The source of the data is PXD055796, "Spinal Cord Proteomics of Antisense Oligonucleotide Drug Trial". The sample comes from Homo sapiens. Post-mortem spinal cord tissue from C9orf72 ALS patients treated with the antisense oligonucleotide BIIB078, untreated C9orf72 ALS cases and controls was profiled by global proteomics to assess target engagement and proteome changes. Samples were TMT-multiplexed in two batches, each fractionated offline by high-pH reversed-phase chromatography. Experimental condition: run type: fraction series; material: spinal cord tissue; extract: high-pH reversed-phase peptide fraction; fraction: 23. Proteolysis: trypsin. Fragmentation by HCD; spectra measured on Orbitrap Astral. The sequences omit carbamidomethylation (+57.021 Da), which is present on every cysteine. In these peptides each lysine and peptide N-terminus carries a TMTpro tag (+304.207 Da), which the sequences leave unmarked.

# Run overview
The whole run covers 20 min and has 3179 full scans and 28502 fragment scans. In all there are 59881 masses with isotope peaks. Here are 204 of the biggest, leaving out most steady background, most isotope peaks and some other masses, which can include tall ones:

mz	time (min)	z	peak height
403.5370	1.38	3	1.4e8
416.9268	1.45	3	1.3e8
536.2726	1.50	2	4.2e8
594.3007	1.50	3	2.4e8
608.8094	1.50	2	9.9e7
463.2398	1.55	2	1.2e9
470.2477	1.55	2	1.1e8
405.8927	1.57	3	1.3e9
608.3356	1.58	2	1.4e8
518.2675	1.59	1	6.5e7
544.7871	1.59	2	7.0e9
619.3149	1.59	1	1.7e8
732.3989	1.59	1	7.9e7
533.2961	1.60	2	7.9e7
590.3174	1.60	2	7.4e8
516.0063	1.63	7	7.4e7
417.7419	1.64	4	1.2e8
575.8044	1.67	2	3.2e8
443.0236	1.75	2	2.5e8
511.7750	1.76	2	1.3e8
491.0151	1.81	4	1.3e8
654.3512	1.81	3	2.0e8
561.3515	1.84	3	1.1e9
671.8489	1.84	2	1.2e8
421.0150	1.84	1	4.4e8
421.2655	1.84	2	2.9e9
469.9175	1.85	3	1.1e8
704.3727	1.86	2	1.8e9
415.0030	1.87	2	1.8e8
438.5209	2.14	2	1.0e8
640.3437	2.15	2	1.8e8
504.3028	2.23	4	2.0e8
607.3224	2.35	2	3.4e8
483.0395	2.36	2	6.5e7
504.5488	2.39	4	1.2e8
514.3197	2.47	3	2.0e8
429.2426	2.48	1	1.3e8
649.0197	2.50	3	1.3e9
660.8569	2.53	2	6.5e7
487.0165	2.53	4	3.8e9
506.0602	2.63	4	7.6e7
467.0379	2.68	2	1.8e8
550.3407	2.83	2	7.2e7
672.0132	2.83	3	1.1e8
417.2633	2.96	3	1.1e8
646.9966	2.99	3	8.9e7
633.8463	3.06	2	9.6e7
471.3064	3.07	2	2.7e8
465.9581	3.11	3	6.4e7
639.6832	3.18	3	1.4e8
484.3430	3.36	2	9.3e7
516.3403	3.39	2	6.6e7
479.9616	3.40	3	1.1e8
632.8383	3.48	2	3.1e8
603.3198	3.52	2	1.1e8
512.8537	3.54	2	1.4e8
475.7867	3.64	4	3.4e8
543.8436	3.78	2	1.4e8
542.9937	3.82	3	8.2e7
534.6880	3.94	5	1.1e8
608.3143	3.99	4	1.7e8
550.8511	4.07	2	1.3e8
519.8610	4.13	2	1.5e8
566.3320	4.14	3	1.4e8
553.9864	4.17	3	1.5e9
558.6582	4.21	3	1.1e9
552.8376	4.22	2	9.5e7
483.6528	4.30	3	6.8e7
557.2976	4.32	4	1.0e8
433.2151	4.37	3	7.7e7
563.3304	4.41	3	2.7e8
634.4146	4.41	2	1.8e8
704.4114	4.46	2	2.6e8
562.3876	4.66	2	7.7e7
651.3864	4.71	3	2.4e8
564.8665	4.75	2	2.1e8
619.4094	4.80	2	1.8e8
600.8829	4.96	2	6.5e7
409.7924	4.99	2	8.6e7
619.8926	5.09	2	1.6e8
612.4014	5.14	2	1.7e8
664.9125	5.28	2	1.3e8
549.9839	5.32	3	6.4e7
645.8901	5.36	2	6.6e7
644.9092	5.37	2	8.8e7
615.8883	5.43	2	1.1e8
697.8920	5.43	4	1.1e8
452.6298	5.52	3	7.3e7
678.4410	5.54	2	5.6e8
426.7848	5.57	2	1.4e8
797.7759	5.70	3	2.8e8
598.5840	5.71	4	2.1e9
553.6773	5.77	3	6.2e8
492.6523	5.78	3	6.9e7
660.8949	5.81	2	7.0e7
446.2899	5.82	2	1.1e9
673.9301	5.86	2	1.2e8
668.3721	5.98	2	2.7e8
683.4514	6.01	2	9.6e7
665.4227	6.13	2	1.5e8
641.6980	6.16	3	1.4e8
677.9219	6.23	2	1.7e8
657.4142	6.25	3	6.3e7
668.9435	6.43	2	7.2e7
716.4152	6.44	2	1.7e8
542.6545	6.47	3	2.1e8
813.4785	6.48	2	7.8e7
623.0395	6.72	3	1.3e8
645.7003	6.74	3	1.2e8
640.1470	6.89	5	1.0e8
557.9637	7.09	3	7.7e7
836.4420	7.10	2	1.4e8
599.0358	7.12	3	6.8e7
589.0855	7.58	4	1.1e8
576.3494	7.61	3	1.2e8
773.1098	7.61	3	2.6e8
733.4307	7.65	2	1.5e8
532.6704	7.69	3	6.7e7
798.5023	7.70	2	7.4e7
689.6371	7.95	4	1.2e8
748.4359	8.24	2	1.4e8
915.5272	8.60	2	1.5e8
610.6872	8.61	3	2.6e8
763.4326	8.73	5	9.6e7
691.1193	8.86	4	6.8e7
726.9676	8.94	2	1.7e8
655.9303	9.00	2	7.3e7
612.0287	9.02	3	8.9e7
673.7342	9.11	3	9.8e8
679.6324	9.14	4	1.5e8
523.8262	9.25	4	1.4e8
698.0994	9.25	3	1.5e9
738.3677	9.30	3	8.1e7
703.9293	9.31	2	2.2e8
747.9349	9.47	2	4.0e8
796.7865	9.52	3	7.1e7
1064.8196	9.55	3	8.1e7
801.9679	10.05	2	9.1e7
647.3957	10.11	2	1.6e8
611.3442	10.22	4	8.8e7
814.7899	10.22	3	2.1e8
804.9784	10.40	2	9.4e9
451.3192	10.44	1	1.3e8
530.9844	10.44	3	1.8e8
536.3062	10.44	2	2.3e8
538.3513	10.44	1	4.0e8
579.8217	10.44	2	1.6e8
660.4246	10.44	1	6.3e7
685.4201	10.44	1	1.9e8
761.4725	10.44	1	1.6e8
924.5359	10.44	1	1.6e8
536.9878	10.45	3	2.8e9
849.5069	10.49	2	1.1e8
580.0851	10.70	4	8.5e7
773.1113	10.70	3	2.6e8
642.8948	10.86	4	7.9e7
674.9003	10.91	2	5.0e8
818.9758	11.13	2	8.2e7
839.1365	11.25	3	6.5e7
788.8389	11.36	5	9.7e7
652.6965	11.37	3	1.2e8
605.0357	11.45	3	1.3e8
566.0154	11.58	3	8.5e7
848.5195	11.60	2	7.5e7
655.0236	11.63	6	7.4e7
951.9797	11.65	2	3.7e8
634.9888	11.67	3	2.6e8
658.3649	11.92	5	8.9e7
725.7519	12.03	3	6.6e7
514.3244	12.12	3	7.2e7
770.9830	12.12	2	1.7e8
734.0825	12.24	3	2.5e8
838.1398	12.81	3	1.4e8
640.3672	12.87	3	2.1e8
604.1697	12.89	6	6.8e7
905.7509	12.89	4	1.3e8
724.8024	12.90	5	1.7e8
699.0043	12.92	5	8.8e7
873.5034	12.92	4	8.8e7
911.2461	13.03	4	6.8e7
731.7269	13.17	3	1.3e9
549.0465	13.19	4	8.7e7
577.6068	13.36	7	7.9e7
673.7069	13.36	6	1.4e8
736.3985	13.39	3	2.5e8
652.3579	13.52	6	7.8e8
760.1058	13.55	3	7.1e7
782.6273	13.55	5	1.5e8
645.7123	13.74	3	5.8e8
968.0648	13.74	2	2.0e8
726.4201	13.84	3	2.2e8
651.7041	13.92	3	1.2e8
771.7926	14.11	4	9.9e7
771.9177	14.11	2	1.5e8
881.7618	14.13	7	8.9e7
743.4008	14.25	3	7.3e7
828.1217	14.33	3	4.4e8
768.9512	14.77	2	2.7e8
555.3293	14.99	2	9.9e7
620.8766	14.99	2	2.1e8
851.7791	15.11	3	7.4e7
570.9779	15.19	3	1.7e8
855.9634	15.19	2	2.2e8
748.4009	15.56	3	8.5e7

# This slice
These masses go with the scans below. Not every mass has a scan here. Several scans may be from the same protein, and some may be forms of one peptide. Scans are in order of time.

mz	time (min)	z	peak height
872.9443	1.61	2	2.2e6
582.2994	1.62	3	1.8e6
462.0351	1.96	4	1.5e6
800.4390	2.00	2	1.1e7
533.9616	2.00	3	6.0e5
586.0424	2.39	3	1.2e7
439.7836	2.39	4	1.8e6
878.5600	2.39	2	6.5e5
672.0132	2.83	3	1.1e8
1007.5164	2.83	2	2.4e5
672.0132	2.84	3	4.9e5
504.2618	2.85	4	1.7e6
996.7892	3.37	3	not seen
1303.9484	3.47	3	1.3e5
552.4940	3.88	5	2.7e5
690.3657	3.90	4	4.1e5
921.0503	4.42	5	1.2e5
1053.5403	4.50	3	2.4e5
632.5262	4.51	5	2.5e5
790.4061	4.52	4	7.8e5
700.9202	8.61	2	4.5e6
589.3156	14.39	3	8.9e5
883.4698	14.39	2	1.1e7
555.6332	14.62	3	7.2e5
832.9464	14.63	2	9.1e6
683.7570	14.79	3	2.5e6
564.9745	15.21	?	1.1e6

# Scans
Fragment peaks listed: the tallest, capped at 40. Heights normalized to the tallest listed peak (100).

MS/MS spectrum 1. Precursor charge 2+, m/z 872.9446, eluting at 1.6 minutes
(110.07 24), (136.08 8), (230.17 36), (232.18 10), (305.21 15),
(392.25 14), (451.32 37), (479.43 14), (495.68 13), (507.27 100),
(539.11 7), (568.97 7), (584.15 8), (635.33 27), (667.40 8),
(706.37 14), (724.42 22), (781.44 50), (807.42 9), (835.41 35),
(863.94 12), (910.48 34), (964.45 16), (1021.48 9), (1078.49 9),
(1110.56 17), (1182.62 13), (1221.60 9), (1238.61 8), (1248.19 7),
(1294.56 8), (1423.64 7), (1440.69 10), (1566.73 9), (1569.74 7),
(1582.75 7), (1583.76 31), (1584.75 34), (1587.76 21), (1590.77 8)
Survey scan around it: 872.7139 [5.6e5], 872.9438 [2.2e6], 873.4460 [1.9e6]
Rank 1: SDQAEEGGSEK
Confidence in the match: 99%
Ion assignments: 507.27 (b2) | 781.44 (y5) | 451.32 (y1) | 835.41 (b5) | 910.48 (y6) | 635.33 (b3) | 724.42 (y4) | 1110.56 (y8) | 964.45 (b6) | 305.21 (cleaved tag) | 706.37 (b4) | 392.25 (b1) | 863.94 (p-H2O 2+) | 807.42 (a5) | 1221.60 (y9-NH3) | 1078.49 (b8) | 1021.48 (b7) | 1294.56 (b10) | 667.40 (y3) | 1238.61 (y9)

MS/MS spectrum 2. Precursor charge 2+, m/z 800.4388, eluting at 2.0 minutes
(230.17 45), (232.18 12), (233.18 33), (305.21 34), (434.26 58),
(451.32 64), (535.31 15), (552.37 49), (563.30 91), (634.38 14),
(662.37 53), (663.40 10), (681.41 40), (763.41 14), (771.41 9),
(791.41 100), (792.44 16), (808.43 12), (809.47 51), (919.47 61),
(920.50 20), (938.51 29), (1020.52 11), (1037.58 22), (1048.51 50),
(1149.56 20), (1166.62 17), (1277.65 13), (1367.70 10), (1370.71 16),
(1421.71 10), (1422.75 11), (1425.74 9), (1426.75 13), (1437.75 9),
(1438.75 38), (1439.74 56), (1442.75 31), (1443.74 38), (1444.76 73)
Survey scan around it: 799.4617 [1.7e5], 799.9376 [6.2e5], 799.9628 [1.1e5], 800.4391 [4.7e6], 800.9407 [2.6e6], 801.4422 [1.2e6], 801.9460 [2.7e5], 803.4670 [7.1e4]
Rank 1: EEVEQETK
Confidence in the match: 99%
Ion assignments: 791.41 (b4) | 563.30 (b2) | 451.32 (y1) | 919.47 (b5) | 434.26 (b1) | 662.37 (b3) | 809.47 (y4) | 1048.51 (b6) | 552.37 (y2) | 681.41 (y3) | 305.21 (cleaved tag) | 938.51 (y5) | 1037.58 (y6) | 1149.56 (b7) | 920.50 (y5-H2O) | 1166.62 (y7) | 792.44 (y4-NH3) | 535.31 (a2) | 634.38 (a3) | 763.41 (a4) | 1020.52 (a6) | 663.40 (y3-H2O)

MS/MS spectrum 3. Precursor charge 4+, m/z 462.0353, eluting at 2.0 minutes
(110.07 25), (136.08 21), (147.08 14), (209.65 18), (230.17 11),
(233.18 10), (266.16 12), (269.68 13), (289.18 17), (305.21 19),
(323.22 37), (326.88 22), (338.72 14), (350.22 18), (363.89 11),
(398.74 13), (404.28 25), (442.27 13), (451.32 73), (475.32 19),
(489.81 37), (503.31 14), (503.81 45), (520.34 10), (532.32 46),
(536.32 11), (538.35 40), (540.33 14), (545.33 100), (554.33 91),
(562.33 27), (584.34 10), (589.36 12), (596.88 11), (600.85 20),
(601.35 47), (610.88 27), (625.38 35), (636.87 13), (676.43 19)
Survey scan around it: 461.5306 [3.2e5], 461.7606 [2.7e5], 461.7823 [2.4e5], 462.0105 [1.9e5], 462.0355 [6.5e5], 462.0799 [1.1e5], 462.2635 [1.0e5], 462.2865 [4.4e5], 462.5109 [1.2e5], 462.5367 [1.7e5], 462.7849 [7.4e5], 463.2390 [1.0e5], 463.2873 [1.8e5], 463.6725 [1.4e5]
Rank 1: THRPPITISSK
Confidence in the match: 98%
Ion assignments: 545.33 (b7-H2O 2+) | 554.33 (b7 2+) | 451.32 (y1) | 503.81 (b6 2+) | 538.35 (y2) | 625.38 (y3) | 610.88 (b8 2+) | 110.07 (immonium H) | 305.21 (cleaved tag) | 350.22 (b3 2+) | 398.74 (b4 2+) | 269.68 (y2 2+) | 266.16 (b4 3+) | 520.34 (y2-H2O)

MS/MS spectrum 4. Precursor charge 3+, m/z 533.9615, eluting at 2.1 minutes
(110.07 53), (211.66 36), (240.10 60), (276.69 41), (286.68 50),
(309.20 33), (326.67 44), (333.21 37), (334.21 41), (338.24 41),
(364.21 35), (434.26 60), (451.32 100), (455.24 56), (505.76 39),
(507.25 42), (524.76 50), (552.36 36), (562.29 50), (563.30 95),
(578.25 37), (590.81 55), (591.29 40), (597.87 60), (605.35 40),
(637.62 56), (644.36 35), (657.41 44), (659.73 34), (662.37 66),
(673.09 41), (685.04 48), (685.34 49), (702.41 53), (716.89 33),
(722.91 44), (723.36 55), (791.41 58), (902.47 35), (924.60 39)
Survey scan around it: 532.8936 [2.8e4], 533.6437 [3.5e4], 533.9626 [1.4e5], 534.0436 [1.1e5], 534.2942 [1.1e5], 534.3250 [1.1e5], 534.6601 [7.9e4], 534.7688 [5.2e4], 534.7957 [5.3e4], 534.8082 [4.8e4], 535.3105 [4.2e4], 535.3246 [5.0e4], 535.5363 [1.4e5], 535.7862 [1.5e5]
Same neutral mass as scan 2, in a different charge state and at about the same time. Recurring here: that scan's b1, b2, b3, b4, y1 and y2.
Rank 1: EEVEQETK
Confidence in the match: 99%
Ion assignments: 451.32 (y1) | 563.30 (b2) | 662.37 (b3) | 434.26 (b1) | 791.41 (b4) | 276.69 (y2 2+) | 552.36 (y2) | 644.36 (b3-H2O)

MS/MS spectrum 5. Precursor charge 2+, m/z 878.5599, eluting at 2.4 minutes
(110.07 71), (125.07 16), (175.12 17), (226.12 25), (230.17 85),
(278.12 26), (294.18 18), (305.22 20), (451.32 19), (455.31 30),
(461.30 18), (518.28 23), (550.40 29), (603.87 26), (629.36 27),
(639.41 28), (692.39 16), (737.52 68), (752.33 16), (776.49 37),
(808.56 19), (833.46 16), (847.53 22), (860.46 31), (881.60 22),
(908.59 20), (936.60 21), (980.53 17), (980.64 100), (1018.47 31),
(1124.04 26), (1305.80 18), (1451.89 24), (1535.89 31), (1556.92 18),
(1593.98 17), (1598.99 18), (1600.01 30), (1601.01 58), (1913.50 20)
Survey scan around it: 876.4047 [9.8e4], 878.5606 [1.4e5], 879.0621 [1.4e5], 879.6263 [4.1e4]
Rank 1: KATAPEVK
Confidence in the match: 99%
Ion assignments: 980.64 (b4) | 737.52 (b1) | 776.49 (y4) | 550.40 (y2) | 603.87 (b6 2+) | 847.53 (y5) | 881.60 (a3) | 305.22 (cleaved tag) | 808.56 (b2) | 451.32 (y1) | 1305.80 (b7)

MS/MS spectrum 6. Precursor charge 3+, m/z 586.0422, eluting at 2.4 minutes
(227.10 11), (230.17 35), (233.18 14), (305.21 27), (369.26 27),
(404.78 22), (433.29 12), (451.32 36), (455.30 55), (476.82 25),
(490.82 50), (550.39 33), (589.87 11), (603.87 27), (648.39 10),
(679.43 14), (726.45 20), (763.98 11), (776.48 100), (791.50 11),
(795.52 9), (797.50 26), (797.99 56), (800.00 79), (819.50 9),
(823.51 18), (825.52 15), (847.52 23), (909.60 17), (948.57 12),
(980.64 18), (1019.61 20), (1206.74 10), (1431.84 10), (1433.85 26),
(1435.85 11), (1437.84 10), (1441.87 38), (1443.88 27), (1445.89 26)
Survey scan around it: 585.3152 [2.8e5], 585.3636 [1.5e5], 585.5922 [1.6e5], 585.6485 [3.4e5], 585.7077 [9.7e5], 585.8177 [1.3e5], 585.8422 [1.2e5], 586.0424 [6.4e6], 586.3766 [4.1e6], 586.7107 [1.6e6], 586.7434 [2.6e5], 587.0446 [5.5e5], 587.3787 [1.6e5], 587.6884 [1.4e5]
The same neutral mass as scan 5, at another charge and at about the same time. Shared peaks include that scan's b4, b6 2+, y1, y2, y4 and y5.
Rank 1: KATAPEVK
Confidence in the match: 99%
Ion assignments: 776.48 (y4) | 455.30 (b3 2+) | 490.82 (b4 2+) | 451.32 (y1) | 550.39 (y2) | 603.87 (b6 2+) | 305.21 (cleaved tag) | 369.26 (b1 2+) | 847.52 (y5) | 404.78 (b2 2+) | 1019.61 (y7) | 980.64 (b4) | 909.60 (b3) | 679.43 (y3) | 948.57 (y6) | 227.10 (int(PE)) | 1206.74 (b6)

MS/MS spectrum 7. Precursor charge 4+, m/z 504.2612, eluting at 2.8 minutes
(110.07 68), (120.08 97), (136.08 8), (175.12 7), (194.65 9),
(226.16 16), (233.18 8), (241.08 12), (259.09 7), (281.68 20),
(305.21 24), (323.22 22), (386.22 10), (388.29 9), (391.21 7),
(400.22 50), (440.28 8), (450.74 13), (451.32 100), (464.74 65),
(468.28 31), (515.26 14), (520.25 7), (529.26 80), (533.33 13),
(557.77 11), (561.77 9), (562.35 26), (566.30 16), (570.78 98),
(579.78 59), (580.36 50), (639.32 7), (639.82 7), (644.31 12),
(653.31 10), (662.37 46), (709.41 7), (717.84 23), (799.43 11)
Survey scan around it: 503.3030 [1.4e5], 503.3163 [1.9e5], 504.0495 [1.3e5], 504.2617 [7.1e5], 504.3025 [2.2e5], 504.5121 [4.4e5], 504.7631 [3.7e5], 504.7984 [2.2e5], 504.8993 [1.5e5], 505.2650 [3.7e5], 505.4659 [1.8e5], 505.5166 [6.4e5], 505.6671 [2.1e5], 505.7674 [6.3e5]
Rank 1: VEEHEETFEEK
Confidence in the match: 99%
Ion assignments: 451.32 (y1) | 570.78 (b7-H2O 2+) | 120.08 (immonium F) | 529.26 (b6 2+) | 110.07 (immonium H) | 464.74 (b5 2+) | 579.78 (b7 2+) | 580.36 (y2) | 400.22 (b4 2+) | 662.37 (b3) | 562.35 (y2-H2O) | 305.21 (cleaved tag) | 717.84 (b9 2+) | 281.68 (y2-H2O 2+) | 226.16 (y1 2+) | 533.33 (b2) | 644.31 (b8-H2O 2+) | 241.08 (int(EE-H2O)) | 799.43 (b4) | 653.31 (b8 2+) | 709.41 (y3) | 391.21 (b4-H2O 2+) | 520.25 (b6-H2O 2+) | 259.09 (int(EE))

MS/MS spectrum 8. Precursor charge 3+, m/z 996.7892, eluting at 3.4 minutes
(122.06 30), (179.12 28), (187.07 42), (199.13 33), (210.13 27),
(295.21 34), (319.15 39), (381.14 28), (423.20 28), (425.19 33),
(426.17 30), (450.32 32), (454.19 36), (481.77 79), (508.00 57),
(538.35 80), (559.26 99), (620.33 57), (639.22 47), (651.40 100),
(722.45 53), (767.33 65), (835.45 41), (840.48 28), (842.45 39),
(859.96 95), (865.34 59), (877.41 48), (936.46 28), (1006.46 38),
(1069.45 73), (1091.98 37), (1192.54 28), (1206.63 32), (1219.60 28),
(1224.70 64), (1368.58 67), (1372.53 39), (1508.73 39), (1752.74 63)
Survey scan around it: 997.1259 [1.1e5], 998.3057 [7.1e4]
Rank 1: EEGEQEEGETEAEAEGEEAEAK
Confidence in the match: 90%
Ion assignments: 651.40 (y3) | 481.77 (y6-H2O 2+) | 620.33 (b3) | 722.45 (y4) | 877.41 (b5) | 1006.46 (b6) | 1192.54 (b8) | 1219.60 (y9-H2O)

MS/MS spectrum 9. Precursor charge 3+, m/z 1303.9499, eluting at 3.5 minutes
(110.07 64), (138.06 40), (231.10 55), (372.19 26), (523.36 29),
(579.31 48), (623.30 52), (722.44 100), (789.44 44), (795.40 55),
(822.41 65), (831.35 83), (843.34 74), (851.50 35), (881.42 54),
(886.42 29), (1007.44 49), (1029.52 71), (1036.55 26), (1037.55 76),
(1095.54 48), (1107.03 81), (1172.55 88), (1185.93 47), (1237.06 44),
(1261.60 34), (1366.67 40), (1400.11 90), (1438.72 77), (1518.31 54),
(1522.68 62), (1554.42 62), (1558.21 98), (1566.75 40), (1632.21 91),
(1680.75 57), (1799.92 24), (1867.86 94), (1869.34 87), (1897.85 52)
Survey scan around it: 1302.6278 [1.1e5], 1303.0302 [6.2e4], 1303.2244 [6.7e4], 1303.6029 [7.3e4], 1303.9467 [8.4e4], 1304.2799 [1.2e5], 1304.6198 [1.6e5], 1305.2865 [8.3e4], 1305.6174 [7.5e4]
Rank 1: EGSSEKEEGEQEEGETEAEAEGEEAEAK
Confidence in the match: 60%
Ion assignments: 722.44 (y4) | 1172.55 (b16 2+) | 1037.55 (y7) | 1237.06 (b17 2+) | 1366.67 (y10) | 1566.75 (y12)

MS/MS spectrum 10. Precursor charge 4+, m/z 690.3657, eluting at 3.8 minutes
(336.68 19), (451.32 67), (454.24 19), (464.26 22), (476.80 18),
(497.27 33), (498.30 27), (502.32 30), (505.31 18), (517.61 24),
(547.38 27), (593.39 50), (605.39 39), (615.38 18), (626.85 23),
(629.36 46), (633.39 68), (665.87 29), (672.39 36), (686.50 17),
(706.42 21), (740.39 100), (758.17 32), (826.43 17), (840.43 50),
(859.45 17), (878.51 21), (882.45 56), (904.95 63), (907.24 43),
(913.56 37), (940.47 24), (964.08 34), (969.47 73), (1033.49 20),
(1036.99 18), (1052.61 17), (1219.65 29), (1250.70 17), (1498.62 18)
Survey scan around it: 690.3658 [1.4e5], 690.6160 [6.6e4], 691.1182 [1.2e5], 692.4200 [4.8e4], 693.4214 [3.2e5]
Rank 1: EKEEEPEAEEEEVAAK
Confidence in the match: 90%
Ion assignments: 740.39 (b7 2+) | 969.47 (b11 2+) | 451.32 (y1) | 904.95 (b10 2+) | 840.43 (b9 2+) | 593.39 (y3) | 498.30 (b3 2+)

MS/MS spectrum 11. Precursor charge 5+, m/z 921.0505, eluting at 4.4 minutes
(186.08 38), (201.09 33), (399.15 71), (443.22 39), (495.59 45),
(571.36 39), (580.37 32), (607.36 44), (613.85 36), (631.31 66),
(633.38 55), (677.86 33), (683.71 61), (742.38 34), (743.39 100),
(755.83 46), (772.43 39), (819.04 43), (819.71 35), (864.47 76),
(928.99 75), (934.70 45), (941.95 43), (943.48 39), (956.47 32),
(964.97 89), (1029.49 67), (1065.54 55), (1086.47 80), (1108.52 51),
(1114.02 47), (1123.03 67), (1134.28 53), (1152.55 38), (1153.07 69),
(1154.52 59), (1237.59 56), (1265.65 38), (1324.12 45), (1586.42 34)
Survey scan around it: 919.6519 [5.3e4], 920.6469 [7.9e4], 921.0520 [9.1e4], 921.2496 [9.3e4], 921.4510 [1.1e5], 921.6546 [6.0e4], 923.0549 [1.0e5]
Rank 1: EGSSEKEEGEQEEGETEAEAEGEEAEAKEEK at M+1
Confidence in the match: 55%
Ion assignments: 864.47 (y10 2+) | 928.99 (y11 2+) | 571.36 (y4 2+) | 613.85 (b6 2+) | 580.37 (y2)

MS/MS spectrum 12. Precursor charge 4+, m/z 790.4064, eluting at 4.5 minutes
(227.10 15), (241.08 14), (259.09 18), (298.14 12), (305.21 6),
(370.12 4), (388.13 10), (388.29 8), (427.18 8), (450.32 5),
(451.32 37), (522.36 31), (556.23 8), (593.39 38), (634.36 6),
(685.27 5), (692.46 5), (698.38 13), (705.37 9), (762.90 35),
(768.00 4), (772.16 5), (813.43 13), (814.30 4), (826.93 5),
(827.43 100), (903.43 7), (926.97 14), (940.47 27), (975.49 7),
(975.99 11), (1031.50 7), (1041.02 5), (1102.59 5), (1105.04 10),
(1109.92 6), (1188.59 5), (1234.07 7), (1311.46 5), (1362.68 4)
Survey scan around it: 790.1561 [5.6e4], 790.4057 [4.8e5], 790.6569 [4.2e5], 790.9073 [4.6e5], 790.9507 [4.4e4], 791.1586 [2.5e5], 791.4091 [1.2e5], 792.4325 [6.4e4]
Against scan 10, this peptide measures about 400.16 Da heavier. The peaks in common include that scan's y1 and y3. Moved by the same mass, divided by the ion's charge: that scan's b3 2+ to 698.38 (b7 2+ here), b7 2+ to 940.47 (b11 2+ here), b10 2+ to 1105.04 (b14 2+ here).
Rank 1: EAAEEKEEEPEAEEEEVAAK
Confidence in the match: 99%
Ion assignments: 827.43 (b9 2+) | 593.39 (y3) | 451.32 (y1) | 762.90 (b8 2+) | 522.36 (y2) | 940.47 (b11 2+) | 259.09 (int(EE)) | 227.10 (int(EP)) | 241.08 (int(EE-H2O)) | 698.38 (b7 2+) | 298.14 (int(PEA)) | 975.99 (b12 2+) | 1105.04 (b14 2+) | 388.13 (int(EEE)) | 705.37 (b4) | 427.18 (int(EPEA)) | 556.23 (int(PEAEE)) | 1234.07 (b16 2+) | 1031.50 (b13-H2O 2+) | 305.21 (cleaved tag) | 685.27 (int(PEAEEE)) | 692.46 (y4) | 370.12 (int(EEE-H2O))

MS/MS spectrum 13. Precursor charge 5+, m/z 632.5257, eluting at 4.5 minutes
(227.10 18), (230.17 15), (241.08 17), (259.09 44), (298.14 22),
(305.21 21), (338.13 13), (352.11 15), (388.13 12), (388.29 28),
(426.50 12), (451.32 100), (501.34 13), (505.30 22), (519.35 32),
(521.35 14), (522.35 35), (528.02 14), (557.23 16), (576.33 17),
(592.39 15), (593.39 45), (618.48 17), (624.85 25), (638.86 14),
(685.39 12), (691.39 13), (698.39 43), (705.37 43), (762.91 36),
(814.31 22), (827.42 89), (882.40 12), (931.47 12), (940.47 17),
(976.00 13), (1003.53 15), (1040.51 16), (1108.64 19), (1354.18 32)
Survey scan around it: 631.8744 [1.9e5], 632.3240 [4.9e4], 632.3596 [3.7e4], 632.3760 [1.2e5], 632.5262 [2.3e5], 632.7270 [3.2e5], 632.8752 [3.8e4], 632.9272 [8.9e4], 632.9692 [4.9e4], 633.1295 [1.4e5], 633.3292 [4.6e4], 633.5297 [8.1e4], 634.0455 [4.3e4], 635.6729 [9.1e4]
Same neutral mass as scan 12, in a different charge state and at about the same time. The peaks in common include that scan's b7 2+, b8 2+, b9 2+, b11 2+, b12 2+, y1, y2 and y3.
Rank 1: EAAEEKEEEPEAEEEEVAAK
Confidence in the match: 99%
Ion assignments: 451.32 (y1) | 827.42 (b9 2+) | 593.39 (y3) | 259.09 (int(EE)) | 705.37 (b4) | 698.39 (b7 2+) | 762.91 (b8 2+) | 522.35 (y2) | 1354.18 (y19-H2O 2+) | 624.85 (b6-H2O 2+) | 298.14 (int(PEA)) | 505.30 (b2) | 305.21 (cleaved tag) | 227.10 (int(EP)) | 940.47 (b11 2+) | 241.08 (int(EE-H2O)) | 576.33 (b3) | 1040.51 (b13 2+) | 691.39 (int(EEK)) | 976.00 (b12 2+) | 388.13 (int(EEE)) | 931.47 (b11-H2O 2+)

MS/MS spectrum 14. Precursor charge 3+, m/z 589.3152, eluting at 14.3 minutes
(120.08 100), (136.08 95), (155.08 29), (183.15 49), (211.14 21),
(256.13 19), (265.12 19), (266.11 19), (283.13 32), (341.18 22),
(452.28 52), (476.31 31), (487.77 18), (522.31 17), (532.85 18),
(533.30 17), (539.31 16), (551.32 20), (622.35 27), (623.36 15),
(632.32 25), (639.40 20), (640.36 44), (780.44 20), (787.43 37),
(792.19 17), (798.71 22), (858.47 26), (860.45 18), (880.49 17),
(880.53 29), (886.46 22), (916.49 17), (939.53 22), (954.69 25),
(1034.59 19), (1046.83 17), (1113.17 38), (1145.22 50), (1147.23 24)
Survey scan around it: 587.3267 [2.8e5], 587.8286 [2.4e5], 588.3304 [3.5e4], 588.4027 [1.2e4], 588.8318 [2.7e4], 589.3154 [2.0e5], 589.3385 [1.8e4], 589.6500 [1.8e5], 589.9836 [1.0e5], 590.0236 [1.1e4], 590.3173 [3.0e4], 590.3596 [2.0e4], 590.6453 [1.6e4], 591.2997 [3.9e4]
Rank 1: FSTFAGSITGPLYT
Confidence in the match: 90%
Ion assignments: 120.08 (immonium F) | 136.08 (immonium Y) | 452.28 (b1) | 640.36 (b3) | 787.43 (b4) | 283.13 (y2) | 622.35 (b3-H2O) | 858.47 (b5) | 256.13 (int(TGP)) | 265.12 (y2-H2O) | 539.31 (b2)

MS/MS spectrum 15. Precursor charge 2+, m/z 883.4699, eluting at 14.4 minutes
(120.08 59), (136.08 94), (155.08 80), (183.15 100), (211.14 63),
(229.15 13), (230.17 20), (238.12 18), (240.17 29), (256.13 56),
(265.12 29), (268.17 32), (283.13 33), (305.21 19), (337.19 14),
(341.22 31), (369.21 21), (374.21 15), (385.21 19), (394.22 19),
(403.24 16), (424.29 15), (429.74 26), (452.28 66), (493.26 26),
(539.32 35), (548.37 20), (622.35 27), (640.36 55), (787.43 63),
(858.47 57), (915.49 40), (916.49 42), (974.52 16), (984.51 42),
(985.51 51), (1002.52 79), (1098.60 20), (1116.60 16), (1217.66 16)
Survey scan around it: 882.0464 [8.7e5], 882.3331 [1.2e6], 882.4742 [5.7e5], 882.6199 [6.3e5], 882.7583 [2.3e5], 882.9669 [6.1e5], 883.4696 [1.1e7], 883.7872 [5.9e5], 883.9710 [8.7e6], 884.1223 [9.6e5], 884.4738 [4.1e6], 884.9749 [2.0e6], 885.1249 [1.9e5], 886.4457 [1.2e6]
The same neutral mass as scan 14, in a different charge state and at about the same time. The peaks in common include scan 14's b1, b2, b3, b4, b5 and y2.
Rank 1: FSTFAGSITGPLYT
Confidence in the match: 99%
Ion assignments: 183.15 (int(PL-CO)) | 136.08 (immonium Y) | 155.08 (int(GP)) | 1002.52 (b7) | 452.28 (b1) | 787.43 (b4) | 211.14 (int(PL)) | 120.08 (immonium F) | 858.47 (b5) | 256.13 (int(TGP)) | 640.36 (b3) | 985.51 (b7-H2O 13C) | 916.49 (b6 13C) | 984.51 (b7-H2O) | 915.49 (b6) | 539.32 (b2) | 283.13 (y2) | 268.17 (int(GPL)) | 265.12 (y2-H2O) | 622.35 (b3-H2O) | 369.21 (int(ITGP)) | 305.21 (cleaved tag) | 238.12 (int(TGP-H2O)) | 974.52 (a7) | 374.21 (int(PLY)) | 424.29 (a1)

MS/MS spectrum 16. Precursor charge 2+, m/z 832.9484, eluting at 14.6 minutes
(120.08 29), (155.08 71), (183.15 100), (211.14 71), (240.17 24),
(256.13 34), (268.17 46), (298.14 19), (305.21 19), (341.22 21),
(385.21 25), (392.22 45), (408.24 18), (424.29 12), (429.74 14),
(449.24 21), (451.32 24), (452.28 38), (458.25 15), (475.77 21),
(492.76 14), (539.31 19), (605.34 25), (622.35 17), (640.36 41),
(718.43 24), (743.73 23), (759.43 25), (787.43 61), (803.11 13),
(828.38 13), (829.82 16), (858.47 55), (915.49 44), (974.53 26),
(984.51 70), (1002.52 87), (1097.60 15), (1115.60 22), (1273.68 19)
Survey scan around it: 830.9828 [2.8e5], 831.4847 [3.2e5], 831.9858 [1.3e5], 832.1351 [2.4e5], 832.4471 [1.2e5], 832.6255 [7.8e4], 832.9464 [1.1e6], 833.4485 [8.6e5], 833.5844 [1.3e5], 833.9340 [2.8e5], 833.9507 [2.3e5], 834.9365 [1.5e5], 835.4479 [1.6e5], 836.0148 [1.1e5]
Against scan 14, the neutral mass is about 101.04 Da lighter. Shared peaks include that scan's b1, b2, b3, b4 and b5.
Rank 1: FSTFAGSITGPLY
Confidence in the match: 99%
Ion assignments: 183.15 (int(PL-CO)) | 1002.52 (b7) | 211.14 (int(PL)) | 155.08 (int(GP)) | 984.51 (b7-H2O) | 787.43 (b4) | 858.47 (b5) | 268.17 (int(GPL)) | 392.22 (y3) | 915.49 (b6) | 640.36 (b3) | 452.28 (b1) | 256.13 (int(TGP)) | 120.08 (immonium F) | 974.53 (a7) | 759.43 (a4) | 1115.60 (b8) | 449.24 (y4) | 1273.68 (b10) | 539.31 (b2) | 305.21 (cleaved tag) | 622.35 (b3-H2O) | 1097.60 (b8-H2O) | 424.29 (a1)

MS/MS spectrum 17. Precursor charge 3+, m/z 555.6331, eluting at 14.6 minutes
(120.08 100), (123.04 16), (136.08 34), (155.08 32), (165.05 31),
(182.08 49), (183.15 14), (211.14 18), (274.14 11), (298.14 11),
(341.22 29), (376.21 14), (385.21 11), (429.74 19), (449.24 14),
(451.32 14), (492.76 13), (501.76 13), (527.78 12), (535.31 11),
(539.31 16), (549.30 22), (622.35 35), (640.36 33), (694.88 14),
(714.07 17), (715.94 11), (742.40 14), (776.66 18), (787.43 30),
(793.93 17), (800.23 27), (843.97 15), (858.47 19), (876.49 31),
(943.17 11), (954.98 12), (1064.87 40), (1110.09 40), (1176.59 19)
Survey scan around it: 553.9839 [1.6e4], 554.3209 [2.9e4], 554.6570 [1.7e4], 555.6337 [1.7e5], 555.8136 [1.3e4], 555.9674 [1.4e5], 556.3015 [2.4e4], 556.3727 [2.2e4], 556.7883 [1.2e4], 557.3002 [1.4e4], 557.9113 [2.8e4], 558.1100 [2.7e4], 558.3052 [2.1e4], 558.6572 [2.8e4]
The same neutral mass as scan 16, at another charge and at about the same time. Recurring here: scan 16's b2, b3, b4, b5 and y4.
Rank 1: FSTFAGSITGPLY
Confidence in the match: 99%
Ion assignments: 120.08 (immonium F) | 182.08 (y1) | 622.35 (b3-H2O) | 136.08 (immonium Y) | 640.36 (b3) | 787.43 (b4) | 858.47 (b5) | 539.31 (b2) | 449.24 (y4)

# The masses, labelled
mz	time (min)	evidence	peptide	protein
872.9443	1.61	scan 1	SDQAEEGGSEK	NEFM
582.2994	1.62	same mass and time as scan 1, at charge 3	SDQAEEGGSEK	NEFM
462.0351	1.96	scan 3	THRPPITISSK	NEFM
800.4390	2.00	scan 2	EEVEQETK	NEFM
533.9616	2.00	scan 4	EEVEQETK	NEFM
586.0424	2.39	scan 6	KATAPEVK	NEFM
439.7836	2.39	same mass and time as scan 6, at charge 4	KATAPEVK	NEFM
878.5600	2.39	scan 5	KATAPEVK	NEFM
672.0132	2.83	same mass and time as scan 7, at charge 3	VEEHEETFEEK	NEFM
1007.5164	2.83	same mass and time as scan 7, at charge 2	VEEHEETFEEK	NEFM
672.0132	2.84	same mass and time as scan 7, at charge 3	VEEHEETFEEK	NEFM
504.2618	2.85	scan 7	VEEHEETFEEK	NEFM
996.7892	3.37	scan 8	EEGEQEEGETEAEAEGEEAEAK	NEFM
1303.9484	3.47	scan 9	EGSSEKEEGEQEEGETEAEAEGEEAEAK (uncertain)	NEFM, if the peptide is right
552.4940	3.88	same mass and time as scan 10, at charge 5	EKEEEPEAEEEEVAAK	NEFM
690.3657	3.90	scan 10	EKEEEPEAEEEEVAAK	NEFM
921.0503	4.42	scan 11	EGSSEKEEGEQEEGETEAEAEGEEAEAKEEK at M+1 (uncertain)	NEFM, if the peptide is right
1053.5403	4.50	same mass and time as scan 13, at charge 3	EAAEEKEEEPEAEEEEVAAK	NEFM
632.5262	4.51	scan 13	EAAEEKEEEPEAEEEEVAAK	NEFM
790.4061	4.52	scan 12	EAAEEKEEEPEAEEEEVAAK	NEFM
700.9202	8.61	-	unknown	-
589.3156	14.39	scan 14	FSTFAGSITGPLYT	NEFM
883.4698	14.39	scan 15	FSTFAGSITGPLYT	NEFM
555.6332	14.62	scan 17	FSTFAGSITGPLY	NEFM
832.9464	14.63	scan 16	FSTFAGSITGPLY	NEFM
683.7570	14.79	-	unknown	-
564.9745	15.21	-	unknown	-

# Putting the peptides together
- Scans 1, 2, 3, 4, 5, 6, 7, 8, 10, 12, 13, 14, 15, 16 and 17: 10 peptides of Neurofilament medium polypeptide (NEFM, P07197). These scans cover residues 412-435, 490-509, 514-521, 545-555, 562-583, 810-817 and 883-893 of its 916 residues. Scans 9 and 11 may belong here too.